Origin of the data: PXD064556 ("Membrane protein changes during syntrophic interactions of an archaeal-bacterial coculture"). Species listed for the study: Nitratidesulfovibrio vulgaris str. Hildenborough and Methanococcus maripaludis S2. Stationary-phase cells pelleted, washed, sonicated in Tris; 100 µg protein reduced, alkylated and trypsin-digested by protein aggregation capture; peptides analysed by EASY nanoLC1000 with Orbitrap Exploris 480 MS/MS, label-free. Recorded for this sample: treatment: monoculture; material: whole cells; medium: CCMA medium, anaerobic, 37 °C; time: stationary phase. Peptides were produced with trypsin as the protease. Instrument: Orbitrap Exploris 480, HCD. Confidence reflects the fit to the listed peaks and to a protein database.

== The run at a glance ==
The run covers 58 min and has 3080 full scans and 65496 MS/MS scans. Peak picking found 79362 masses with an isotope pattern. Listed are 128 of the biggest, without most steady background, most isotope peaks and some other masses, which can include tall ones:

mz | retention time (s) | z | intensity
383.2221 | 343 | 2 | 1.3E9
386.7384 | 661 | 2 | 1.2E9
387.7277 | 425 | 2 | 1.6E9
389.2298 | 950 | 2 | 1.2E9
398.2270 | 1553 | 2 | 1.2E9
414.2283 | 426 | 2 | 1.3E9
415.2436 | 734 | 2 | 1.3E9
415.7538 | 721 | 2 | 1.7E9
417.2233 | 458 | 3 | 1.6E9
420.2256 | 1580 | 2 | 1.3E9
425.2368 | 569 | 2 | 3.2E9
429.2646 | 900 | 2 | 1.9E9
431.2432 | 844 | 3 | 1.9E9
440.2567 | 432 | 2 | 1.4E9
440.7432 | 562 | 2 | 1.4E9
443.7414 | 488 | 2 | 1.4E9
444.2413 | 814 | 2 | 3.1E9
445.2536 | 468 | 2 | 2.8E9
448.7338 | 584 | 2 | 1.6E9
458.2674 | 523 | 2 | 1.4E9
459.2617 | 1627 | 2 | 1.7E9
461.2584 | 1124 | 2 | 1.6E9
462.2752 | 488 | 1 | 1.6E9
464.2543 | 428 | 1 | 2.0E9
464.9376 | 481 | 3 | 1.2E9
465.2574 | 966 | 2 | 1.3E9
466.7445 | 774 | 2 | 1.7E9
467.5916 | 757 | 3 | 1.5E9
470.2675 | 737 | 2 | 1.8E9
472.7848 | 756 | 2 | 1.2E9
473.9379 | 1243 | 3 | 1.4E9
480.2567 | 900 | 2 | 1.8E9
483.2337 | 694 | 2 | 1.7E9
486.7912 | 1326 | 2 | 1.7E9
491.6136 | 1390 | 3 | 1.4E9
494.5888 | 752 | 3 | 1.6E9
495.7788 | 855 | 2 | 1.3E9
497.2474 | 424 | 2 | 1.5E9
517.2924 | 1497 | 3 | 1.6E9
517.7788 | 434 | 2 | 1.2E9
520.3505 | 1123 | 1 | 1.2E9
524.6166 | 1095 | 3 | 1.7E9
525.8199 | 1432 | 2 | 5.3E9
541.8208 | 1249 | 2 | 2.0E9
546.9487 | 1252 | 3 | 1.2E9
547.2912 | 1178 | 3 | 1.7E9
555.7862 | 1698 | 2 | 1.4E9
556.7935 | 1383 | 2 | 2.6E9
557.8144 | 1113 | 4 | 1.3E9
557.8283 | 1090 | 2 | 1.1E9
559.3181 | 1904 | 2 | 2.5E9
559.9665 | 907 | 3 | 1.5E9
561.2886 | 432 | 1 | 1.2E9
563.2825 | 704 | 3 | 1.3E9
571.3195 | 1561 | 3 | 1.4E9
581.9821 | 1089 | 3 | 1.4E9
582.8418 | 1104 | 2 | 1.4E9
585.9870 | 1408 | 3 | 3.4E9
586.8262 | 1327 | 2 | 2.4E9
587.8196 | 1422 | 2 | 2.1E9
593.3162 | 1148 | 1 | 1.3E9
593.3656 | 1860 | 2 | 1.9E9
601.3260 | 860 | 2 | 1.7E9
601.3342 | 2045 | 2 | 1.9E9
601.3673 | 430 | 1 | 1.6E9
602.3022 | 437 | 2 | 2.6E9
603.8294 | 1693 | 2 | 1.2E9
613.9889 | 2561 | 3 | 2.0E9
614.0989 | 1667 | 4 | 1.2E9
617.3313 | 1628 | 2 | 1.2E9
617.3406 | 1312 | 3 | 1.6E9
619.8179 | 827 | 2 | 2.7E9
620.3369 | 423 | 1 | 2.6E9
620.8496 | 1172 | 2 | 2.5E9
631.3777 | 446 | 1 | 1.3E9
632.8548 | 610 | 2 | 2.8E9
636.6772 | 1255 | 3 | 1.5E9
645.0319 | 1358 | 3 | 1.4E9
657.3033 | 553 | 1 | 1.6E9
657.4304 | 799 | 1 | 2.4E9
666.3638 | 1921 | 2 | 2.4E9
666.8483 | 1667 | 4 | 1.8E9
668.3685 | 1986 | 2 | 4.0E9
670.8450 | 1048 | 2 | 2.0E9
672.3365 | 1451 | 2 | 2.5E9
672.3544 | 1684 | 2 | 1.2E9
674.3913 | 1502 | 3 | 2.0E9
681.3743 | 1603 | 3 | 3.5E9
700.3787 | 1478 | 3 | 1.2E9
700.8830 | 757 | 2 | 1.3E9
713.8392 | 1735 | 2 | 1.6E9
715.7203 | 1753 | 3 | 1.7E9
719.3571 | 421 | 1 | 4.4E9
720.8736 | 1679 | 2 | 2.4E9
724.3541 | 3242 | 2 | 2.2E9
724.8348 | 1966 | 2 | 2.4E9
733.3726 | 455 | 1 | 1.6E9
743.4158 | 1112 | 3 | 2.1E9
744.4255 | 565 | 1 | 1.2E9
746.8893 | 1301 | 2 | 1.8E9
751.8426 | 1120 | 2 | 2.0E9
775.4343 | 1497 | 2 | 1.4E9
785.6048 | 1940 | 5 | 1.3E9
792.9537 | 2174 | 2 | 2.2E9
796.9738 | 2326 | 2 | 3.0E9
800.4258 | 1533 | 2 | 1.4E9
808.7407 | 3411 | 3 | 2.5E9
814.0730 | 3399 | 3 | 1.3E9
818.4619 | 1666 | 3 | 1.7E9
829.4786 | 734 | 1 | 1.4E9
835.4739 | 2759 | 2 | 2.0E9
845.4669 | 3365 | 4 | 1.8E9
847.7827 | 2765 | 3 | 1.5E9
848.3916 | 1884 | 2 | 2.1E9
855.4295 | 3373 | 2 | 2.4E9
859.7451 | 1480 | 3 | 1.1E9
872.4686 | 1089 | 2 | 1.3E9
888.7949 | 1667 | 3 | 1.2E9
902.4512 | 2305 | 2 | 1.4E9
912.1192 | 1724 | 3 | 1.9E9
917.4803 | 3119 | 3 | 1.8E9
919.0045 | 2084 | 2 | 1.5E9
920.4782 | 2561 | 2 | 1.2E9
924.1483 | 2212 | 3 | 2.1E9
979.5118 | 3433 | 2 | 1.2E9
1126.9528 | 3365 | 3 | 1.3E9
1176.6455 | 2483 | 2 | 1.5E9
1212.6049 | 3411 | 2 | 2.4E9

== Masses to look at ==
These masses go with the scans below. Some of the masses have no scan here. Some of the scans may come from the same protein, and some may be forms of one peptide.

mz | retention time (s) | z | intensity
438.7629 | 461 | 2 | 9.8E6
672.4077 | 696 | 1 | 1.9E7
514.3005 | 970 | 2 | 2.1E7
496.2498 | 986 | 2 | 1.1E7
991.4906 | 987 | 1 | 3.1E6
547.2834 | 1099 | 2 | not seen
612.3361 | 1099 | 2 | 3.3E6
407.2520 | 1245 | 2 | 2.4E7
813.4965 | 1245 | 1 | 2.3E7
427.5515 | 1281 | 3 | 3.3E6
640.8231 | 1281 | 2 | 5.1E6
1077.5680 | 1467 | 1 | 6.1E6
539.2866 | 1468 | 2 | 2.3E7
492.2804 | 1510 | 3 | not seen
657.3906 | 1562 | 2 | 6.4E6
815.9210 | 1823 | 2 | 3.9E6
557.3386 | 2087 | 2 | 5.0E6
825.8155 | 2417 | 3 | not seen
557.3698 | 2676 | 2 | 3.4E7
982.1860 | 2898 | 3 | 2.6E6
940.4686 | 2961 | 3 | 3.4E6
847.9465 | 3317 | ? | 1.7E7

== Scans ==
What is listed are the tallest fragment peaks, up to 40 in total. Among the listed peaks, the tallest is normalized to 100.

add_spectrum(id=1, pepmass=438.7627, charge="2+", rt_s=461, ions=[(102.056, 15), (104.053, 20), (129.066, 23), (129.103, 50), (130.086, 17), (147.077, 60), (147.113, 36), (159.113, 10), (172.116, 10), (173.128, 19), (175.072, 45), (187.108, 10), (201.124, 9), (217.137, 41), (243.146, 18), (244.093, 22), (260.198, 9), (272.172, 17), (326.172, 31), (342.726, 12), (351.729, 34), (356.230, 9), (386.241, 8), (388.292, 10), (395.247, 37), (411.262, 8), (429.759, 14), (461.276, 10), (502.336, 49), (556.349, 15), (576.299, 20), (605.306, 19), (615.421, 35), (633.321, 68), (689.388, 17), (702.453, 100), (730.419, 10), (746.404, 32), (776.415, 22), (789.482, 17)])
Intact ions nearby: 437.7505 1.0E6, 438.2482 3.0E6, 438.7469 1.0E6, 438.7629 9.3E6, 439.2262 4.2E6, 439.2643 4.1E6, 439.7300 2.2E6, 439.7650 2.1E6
Rank 1: SSSINKLK
Confidence in the match: confident, 99%
Source protein: Malate dehydrogenase (mdh, Q6LZI3)
Annotation:
  129.103 y1-H2O
  130.086 y1-NH3
  147.077 a2
  147.113 y1
  173.128 int. SI-CO
  175.072 b2
  201.124 int. SI
  243.146 int. NK
  244.093 b3-H2O
  260.198 y2
  342.726 y6-H2O(2+)
  351.729 y6(2+)
  356.230 int. INK
  386.241 y7-H2O(2+)
  388.292 y3
  395.247 y7(2+)
  429.759 parent-H2O(2+)
  502.336 y4
  615.421 y5
  702.453 y6
  730.419 b7
  789.482 y7
Apparently also in the isolation window: VSIDGKEK, charge 2, m/z 438.25; its peaks: b2 187.108, y4 461.276, y5 576.299, y6 689.388, y7 776.415

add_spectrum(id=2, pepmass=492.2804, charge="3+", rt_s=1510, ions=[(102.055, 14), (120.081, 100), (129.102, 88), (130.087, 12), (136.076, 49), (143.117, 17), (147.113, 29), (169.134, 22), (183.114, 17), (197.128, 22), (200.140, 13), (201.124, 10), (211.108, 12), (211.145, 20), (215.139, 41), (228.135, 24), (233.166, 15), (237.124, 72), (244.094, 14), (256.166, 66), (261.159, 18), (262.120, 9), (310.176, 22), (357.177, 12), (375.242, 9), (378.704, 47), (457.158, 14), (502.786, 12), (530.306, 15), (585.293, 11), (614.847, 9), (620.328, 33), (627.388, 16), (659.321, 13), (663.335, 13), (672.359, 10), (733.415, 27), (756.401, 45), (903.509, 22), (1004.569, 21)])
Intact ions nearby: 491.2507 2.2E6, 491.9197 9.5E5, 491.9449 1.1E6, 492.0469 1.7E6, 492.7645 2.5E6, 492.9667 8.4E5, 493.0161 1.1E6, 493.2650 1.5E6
Rank 1: INELTGLISEKEK isolated at M+1
Confidence in the match: confident, 99%
Source protein: Conserved hypothetical Archael protein (MMP0402, Q6M069)
Annotation:
  102.055 immonium E
  129.102 y1-H2O
  130.087 y1-NH3
  147.113 y1
  200.140 a2
  211.108 b2-NH3
  228.135 b2
  357.177 b3
  502.786 y9(2+)
  614.847 y11-H2O(2+)
  620.328 y5
  672.359 y12-NH3(2+)
  733.415 y6
  903.509 y8
  1004.569 y9

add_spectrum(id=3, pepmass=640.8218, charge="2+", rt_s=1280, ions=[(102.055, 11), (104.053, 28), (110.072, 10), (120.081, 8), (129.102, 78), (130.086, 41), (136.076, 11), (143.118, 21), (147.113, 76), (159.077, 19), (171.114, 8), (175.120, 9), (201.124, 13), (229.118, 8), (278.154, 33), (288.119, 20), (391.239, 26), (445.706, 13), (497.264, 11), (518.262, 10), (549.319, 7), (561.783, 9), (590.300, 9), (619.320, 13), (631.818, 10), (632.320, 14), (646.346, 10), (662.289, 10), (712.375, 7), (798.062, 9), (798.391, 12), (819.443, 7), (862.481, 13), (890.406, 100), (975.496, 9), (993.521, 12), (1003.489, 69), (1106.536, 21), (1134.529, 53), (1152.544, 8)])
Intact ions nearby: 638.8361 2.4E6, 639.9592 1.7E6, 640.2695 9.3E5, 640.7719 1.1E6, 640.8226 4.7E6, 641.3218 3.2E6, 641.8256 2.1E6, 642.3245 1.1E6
Rank 1: TGEMSRIDLMK
Confidence in the match: confident, 99%
Source protein: Malate dehydrogenase (mdh, Q6LZI3)
Annotation:
  102.055 immonium E
  104.053 immonium M
  129.102 y1-H2O
  130.086 y1-NH3
  147.113 y1
  159.077 b2
  201.124 int. ID-CO
  229.118 int. ID
  278.154 y2
  288.119 b3
  391.239 y3
  445.706 b8(2+)
  497.264 y8(2+)
  561.783 y9(2+)
  590.300 y10(2+)
  631.818 parent-H2O(2+)
  632.320 parent-H2O(2+) M+1
  662.289 b6
  862.481 y7
  890.406 b8
  975.496 a9
  993.521 y8
  1003.489 b9
  1106.536 a10
  1134.529 b10

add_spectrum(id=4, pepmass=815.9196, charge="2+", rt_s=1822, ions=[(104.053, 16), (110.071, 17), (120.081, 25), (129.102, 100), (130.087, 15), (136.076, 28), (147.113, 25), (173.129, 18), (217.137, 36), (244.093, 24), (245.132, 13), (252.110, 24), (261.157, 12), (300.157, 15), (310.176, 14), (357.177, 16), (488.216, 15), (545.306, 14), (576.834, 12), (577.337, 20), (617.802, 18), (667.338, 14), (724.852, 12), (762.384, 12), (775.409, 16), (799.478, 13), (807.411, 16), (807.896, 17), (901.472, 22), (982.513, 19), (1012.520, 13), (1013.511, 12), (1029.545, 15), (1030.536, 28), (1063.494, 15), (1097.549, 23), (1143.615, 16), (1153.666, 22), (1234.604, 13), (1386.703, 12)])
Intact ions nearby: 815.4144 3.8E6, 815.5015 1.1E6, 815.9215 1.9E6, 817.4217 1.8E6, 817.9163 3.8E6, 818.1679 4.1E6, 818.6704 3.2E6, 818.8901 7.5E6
Rank 1: MINELQNEINGLNK isolated at M+1
Confidence in the match: probable, 95%
Source protein: Conserved hypothetical Archael protein (MMP0402, Q6M069)
Annotation:
  104.053 immonium M
  129.102 y1-H2O
  130.087 y1-NH3
  147.113 y1
  217.137 a2
  245.132 b2
  261.157 y2
  357.177 int. INE
  488.216 b4
  545.306 y5
  901.472 y8
  1012.520 y9-NH3
  1029.545 y9

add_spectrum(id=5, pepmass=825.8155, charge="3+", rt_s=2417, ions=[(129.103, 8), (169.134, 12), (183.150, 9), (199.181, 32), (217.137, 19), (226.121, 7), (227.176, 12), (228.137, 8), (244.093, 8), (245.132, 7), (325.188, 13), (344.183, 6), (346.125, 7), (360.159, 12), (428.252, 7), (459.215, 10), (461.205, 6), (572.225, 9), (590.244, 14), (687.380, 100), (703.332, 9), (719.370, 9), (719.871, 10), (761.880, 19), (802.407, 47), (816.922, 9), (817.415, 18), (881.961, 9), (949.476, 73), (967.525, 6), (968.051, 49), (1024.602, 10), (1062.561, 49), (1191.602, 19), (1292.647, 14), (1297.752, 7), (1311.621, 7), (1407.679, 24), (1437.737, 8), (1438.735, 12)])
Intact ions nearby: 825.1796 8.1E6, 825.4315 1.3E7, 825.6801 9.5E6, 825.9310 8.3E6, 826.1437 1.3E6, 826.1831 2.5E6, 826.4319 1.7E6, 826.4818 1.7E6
Rank 1: LSVQLPEGAAIVSPVKDVLSISPR
Confidence in the match: possible, 60%
Source protein: Conserved hypothetical Archael protein (MMP0402, Q6M069), if the peptide is right
Annotation:
  228.137 y4-NH3(2+)
  428.252 b4
  968.051 y19(2+)
  1024.602 y20(2+)
  1297.752 y12

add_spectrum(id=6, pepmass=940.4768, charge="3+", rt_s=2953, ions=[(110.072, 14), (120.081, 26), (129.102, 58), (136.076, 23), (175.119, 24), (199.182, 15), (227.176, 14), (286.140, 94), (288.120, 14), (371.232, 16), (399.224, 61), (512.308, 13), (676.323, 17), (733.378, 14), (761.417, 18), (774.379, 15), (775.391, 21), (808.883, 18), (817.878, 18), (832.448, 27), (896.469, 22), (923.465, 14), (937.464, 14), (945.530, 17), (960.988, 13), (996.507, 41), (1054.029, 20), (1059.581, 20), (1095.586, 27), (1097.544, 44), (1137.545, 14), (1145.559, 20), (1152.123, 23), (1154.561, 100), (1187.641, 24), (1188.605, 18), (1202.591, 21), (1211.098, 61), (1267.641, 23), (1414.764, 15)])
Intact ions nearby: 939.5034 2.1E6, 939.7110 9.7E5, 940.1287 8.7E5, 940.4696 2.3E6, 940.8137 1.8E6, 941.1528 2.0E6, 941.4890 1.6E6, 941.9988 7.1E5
Rank 1: GDILINSDAEFTENLQNIASELEKR
Confidence in the match: confident, 99%
Source protein: Ferredoxin (MMP0450, Q6M023)
Annotation:
  120.081 immonium F
  175.119 y1
  199.182 int. IL-CO
  227.176 int. IL
  286.140 b3
  288.120 int. ASE
  371.232 a4
  399.224 b4
  512.308 b5
  761.417 y6
  832.448 y7
  896.469 y15(2+)
  945.530 y8
  960.988 y16(2+)
  996.507 y17(2+)
  1054.029 y18(2+)
  1059.581 y9
  1097.544 y19(2+)
  1145.559 y20-H2O(2+)
  1154.561 y20(2+)
  1187.641 y10
  1202.591 y21-NH3(2+)
  1211.098 y21(2+)
  1267.641 y22(2+)
  1414.764 y12

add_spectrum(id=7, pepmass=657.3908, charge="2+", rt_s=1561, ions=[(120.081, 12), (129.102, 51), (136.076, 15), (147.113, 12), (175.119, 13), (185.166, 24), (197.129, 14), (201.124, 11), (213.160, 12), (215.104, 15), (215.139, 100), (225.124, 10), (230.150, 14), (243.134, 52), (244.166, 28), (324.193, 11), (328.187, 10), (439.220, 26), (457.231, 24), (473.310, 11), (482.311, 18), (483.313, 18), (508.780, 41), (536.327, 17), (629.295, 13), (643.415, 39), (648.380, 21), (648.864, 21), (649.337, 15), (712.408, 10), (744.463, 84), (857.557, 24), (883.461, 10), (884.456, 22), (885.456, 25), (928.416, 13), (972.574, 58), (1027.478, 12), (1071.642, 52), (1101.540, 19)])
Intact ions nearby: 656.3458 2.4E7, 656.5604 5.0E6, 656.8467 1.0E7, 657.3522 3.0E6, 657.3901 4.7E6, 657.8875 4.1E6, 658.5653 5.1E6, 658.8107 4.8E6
Rank 1: EIVDITGLTKPK
Confidence in the match: confident, 99%
Source protein: Conserved hypothetical Archael protein (MMP0402, Q6M069)
Annotation:
  129.102 y1-H2O
  147.113 y1
  185.166 int. IV-CO
  213.160 int. IV
  215.104 int. VD
  215.139 a2
  225.124 b2-H2O
  230.150 int. TK
  243.134 b2
  244.166 y2
  324.193 b3-H2O
  328.187 int. IVD
  439.220 b4-H2O
  457.231 b4
  473.310 y4
  536.327 y10(2+)
  643.415 y6
  648.380 parent-H2O(2+)
  744.463 y7
  857.557 y8
  972.574 y9
  1071.642 y10

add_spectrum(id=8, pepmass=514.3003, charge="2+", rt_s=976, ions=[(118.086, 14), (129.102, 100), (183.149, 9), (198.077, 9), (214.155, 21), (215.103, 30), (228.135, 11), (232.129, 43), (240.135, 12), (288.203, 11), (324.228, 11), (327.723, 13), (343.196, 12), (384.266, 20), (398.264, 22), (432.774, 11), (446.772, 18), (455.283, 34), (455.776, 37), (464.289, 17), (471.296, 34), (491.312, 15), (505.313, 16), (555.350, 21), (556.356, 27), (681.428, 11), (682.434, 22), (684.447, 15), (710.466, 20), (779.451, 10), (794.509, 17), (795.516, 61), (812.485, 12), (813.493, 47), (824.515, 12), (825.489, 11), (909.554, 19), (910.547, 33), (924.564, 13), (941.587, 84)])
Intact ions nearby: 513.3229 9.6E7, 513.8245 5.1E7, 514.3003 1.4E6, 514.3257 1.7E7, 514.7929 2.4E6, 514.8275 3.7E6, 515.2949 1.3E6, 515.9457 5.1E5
Rank 1: unidentified

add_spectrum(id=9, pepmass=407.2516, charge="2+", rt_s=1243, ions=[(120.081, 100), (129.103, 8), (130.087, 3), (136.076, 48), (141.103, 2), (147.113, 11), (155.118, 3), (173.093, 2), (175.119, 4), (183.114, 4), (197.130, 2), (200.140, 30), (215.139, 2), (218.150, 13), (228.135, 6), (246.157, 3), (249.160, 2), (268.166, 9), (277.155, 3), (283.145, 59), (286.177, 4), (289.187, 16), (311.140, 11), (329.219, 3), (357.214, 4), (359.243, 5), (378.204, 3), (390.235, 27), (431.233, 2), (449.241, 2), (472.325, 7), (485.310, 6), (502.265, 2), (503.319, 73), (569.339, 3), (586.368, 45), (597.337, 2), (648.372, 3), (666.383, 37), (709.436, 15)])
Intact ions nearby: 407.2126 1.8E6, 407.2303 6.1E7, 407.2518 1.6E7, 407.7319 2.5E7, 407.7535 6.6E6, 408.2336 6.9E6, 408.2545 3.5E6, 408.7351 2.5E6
Rank 1: NINLIAR
Confidence in the match: confident, 98%
Source protein: Malate dehydrogenase (mdh, Q6LZI3)
Annotation:
  175.119 y1
  200.140 a2
  228.135 b2
  246.157 y2
  359.243 y3
  472.325 y4
  569.339 y5-NH3
  586.368 y5
Apparently also in the isolation window: FYLTAAK, charge 2, m/z 407.23; its peaks: y1 147.113, y2 218.150, y3 289.187, b2 311.140, y4 390.235, y5 503.319, y6 666.383

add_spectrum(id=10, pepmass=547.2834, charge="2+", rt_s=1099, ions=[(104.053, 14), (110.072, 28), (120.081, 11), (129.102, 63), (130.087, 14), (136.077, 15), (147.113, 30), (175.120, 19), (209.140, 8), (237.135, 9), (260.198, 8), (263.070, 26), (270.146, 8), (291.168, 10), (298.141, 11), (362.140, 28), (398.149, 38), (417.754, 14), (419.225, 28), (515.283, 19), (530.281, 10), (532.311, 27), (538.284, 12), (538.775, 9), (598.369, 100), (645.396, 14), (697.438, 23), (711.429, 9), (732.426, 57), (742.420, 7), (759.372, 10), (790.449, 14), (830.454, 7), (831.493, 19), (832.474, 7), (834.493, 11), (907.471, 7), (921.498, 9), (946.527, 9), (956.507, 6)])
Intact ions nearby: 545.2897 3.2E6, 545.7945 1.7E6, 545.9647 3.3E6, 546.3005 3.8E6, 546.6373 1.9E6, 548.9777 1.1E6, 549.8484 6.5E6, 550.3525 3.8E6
Rank 1: M(ox)DVSIIGASGK
Confidence in the match: confident, 99%
Source protein: Malate dehydrogenase (mdh, Q6LZI3)
Annotation:
  104.053 immonium M
  129.102 y1-H2O
  130.087 y1-NH3
  147.113 y1
  263.070 b2
  291.168 y3
  298.141 b3-CH4SO
  362.140 b3
  419.225 y5
  515.283 y6-NH3
  532.311 y6
  538.284 parent-H2O(2+)
  538.775 parent-NH3(2+)
  645.396 y7
  732.426 y8
  831.493 y9
  946.527 y10

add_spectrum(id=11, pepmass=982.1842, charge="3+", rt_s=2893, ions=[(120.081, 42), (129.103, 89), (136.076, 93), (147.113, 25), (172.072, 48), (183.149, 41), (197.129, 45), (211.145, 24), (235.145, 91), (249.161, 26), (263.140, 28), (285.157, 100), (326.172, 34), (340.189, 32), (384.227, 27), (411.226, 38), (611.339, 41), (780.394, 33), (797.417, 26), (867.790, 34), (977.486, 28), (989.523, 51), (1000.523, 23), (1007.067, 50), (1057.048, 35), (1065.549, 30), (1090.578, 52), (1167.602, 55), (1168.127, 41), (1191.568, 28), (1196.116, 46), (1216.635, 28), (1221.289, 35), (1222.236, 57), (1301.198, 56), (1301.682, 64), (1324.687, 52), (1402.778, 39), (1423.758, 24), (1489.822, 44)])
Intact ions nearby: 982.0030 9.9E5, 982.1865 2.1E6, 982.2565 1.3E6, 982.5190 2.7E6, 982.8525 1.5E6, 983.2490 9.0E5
Rank 1: LTEPIGPWQTGDLLVSFTGEVSDIGGKK
Confidence in the match: probable, 90%
Source protein: Conserved hypothetical Archael protein (MMP0402, Q6M069)
Annotation:
  120.081 immonium F
  129.103 y1-H2O
  147.113 y1
  197.129 b2-H2O
  326.172 b3-H2O
  340.189 int. EPI
  611.339 b6
  867.790 y25(3+)
  989.523 y10
  1090.578 y11
  1167.602 y22(2+)
  1196.116 y23(2+)
  1301.198 y25(2+)
  1324.687 y13
  1423.758 y14

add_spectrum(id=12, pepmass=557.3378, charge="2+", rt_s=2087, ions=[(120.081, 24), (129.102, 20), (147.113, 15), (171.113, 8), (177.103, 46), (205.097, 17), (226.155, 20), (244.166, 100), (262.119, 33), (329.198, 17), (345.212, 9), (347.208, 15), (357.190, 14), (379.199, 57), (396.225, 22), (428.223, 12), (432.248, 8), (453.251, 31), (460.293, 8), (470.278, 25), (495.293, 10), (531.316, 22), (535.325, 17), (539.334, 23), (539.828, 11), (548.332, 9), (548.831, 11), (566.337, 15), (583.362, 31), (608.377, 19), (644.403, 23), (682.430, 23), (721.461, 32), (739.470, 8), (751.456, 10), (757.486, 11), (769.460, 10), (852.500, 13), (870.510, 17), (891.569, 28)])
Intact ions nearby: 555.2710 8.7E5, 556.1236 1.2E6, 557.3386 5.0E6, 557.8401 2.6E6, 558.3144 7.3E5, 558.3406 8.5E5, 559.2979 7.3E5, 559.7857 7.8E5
Rank 1: KNNISTIVPK
Confidence in the match: probable, 90%
Source protein: Uncharacterized protein (MMP0847, Q6LYY2)
Annotation:
  129.102 y1-H2O
  147.113 y1
  226.155 y2-H2O
  244.166 y2
  329.198 a3
  357.190 b3
  453.251 b4-NH3
  470.278 b4
  548.332 parent-H2O(2+)
  548.831 parent-NH3(2+)
  644.403 y6
  739.470 y7-H2O
  757.486 y7
  852.500 b8-H2O
  870.510 b8

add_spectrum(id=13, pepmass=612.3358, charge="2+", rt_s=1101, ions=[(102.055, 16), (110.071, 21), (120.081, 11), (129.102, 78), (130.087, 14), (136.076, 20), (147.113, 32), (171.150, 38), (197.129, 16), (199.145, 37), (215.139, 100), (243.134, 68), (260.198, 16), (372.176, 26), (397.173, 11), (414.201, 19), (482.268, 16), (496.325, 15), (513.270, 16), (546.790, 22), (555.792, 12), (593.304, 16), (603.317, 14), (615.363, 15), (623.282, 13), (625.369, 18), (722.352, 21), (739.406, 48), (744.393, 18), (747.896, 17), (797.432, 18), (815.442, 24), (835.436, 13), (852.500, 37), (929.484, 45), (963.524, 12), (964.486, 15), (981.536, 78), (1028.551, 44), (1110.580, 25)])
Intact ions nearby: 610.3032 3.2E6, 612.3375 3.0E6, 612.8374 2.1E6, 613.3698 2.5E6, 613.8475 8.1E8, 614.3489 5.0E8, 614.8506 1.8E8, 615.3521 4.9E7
Rank 1: LEELNEHVLK
Confidence in the match: confident, 99%
Source protein: Conserved hypothetical Archael protein (MMP0402, Q6M069)
Annotation:
  102.055 immonium E
  110.071 immonium H
  129.102 y1-H2O
  130.087 y1-NH3
  147.113 y1
  215.139 a2
  243.134 b2
  260.198 y2
  372.176 b3
  482.268 y8-H2O(2+)
  496.325 y4
  546.790 y9-H2O(2+)
  555.792 y9(2+)
  625.369 y5
  739.406 y6
  852.500 y7
  963.524 y8-H2O
  964.486 b8
  981.536 y8
  1110.580 y9

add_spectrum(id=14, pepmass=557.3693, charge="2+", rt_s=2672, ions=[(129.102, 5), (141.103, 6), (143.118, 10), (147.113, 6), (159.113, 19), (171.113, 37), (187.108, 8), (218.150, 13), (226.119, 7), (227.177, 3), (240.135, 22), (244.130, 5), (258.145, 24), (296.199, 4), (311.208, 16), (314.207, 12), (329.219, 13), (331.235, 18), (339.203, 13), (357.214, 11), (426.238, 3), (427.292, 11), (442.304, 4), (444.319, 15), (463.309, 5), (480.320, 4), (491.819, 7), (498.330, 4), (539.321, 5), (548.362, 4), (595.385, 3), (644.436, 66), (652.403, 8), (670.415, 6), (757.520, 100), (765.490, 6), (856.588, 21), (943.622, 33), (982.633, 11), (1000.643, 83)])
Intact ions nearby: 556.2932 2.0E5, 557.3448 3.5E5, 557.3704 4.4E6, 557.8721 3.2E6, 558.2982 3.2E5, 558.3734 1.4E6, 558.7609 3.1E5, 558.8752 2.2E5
Rank 1: IGSVLSLLLAK
Confidence in the match: confident, 99%
Source protein: Malate dehydrogenase (mdh, Q6LZI3)
Annotation:
  129.102 y1-H2O
  143.118 a2
  147.113 y1
  159.113 int. SV-CO
  171.113 b2
  187.108 int. SV
  218.150 y2
  226.119 int. GSV-H2O
  227.177 int. LL
  240.135 b3-H2O
  244.130 int. GSV
  258.145 b3
  314.207 y3-NH3
  329.219 a4
  331.235 y3
  339.203 b4-H2O
  357.214 b4
  427.292 y4-NH3
  444.319 y4
  463.309 y9-H2O(2+)
  491.819 y10-H2O(2+)
  539.321 b6-H2O
  548.362 parent-H2O(2+)
  644.436 y6
  652.403 b7-H2O
  670.415 b7
  757.520 y7
  765.490 b8-H2O
  856.588 y8
  943.622 y9
  982.633 y10-H2O
  1000.643 y10

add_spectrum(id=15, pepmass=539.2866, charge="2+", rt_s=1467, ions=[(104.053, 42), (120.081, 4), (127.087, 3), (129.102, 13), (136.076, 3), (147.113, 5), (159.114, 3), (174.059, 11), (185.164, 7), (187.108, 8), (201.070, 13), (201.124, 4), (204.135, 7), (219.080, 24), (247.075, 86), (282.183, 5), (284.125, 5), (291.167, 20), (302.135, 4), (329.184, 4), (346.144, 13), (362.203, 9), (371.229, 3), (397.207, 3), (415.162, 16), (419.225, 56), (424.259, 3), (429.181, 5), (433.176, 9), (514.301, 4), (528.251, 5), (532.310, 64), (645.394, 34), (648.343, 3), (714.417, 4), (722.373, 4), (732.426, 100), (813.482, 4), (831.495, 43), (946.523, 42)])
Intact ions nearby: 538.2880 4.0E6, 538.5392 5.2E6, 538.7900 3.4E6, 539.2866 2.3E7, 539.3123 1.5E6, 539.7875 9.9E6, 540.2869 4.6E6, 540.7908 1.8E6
Compared with scan 10, this peptide measures about 15.99 Da lighter. Recurring here: scan 10's y1, y3, y5, y6, y7, y8, y9 and y10. Moved by the same mass: that scan's b2 to 247.075, b3 to 346.144.
Rank 1: MDVSIIGASGK
Confidence in the match: confident, 99%
Source protein: Malate dehydrogenase (mdh, Q6LZI3)
Annotation:
  104.053 immonium M
  129.102 y1-H2O
  147.113 y1
  187.108 y2-NH3
  201.124 int. SI
  204.135 y2
  219.080 a2
  247.075 b2
  284.125 int. DVS-H2O
  291.167 y3
  302.135 int. DVS
  329.184 int. IGAS
  346.144 b3
  362.203 y4
  371.229 int. SIIG
  415.162 b4-H2O
  419.225 y5
  433.176 b4
  514.301 y6-H2O
  528.251 b5-H2O
  532.310 y6
  645.394 y7
  714.417 y8-H2O
  732.426 y8
  813.482 y9-H2O
  831.495 y9
  946.523 y10

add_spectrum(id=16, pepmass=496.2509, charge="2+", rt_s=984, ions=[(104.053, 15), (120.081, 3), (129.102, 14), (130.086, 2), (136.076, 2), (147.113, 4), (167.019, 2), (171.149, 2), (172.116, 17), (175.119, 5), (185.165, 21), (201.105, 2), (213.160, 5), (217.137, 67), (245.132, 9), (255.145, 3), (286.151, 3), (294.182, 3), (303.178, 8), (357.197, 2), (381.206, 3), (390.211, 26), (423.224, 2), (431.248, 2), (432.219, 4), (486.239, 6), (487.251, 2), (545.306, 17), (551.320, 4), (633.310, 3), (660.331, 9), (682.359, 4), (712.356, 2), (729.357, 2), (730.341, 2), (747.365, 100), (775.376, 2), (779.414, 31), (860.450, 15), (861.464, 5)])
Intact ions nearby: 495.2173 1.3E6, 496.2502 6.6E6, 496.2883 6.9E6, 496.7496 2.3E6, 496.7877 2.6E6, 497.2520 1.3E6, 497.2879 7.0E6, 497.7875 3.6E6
Rank 1: MISDLEQR
Confidence in the match: confident, 99%
Source protein: Conserved hypothetical Archael protein (MMP0402, Q6M069)
Annotation:
  104.053 immonium M
  175.119 y1
  217.137 a2
  245.132 b2
  286.151 y2-NH3
  303.178 y2
  432.219 y3
  545.306 y4
  660.331 y5
  729.357 y6-H2O
  730.341 y6-NH3
  747.365 y6
  860.450 y7
Apparently also in the isolation window: IVPMKEFK, charge 2, m/z 496.29; its peaks: y1 147.113, b2 213.160, y2 294.182, y3 423.224, y4 551.320, y5 682.359, y6 779.414

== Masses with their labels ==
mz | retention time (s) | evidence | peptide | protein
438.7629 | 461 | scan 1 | SSSINKLK | mdh
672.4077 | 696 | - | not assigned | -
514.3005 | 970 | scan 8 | not assigned | -
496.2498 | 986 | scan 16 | MISDLEQR | Conserved hypothetical Archael protein (Q6M069)
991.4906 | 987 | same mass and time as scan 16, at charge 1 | MISDLEQR | Conserved hypothetical Archael protein (Q6M069)
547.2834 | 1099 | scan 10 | M(ox)DVSIIGASGK | mdh
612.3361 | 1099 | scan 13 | LEELNEHVLK | Conserved hypothetical Archael protein (Q6M069)
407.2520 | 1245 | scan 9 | NINLIAR | mdh
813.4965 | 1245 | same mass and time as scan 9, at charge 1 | NINLIAR | mdh
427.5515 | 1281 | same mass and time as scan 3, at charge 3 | TGEMSRIDLMK | mdh
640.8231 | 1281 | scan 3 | TGEMSRIDLMK | mdh
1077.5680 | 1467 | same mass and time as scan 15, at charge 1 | MDVSIIGASGK | mdh
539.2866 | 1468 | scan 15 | MDVSIIGASGK | mdh
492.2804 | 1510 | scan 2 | INELTGLISEKEK isolated at M+1 | Conserved hypothetical Archael protein (Q6M069)
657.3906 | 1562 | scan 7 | EIVDITGLTKPK | Conserved hypothetical Archael protein (Q6M069)
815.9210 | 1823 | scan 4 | MINELQNEINGLNK isolated at M+1 | Conserved hypothetical Archael protein (Q6M069)
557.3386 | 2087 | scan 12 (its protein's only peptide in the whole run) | KNNISTIVPK | Uncharacterized protein (Q6LYY2) (rests on one peptide)
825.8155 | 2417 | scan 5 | LSVQLPEGAAIVSPVKDVLSISPR (uncertain) | Conserved hypothetical Archael protein (Q6M069), if the peptide is right
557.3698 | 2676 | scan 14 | IGSVLSLLLAK | mdh
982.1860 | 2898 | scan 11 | LTEPIGPWQTGDLLVSFTGEVSDIGGKK | Conserved hypothetical Archael protein (Q6M069)
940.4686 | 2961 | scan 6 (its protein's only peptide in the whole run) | GDILINSDAEFTENLQNIASELEKR | Ferredoxin (Q6M023) (rests on one peptide)
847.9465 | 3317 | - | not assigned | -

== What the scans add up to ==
- Scans 1, 3, 9, 10, 14 and 15: 5 peptides of Malate dehydrogenase (mdh, Q6LZI3). These scans cover residues 1-22, 28-42 and 87-97 of its 314 residues.
- Scans 2, 4, 7, 11, 13 and 16: 6 peptides of Conserved hypothetical Archael protein (MMP0402, Q6M069). These scans cover residues 102-129, 245-258, 277-286, 350-362, 407-418 and 422-429 of its 453 residues. Scan 5 may belong here too.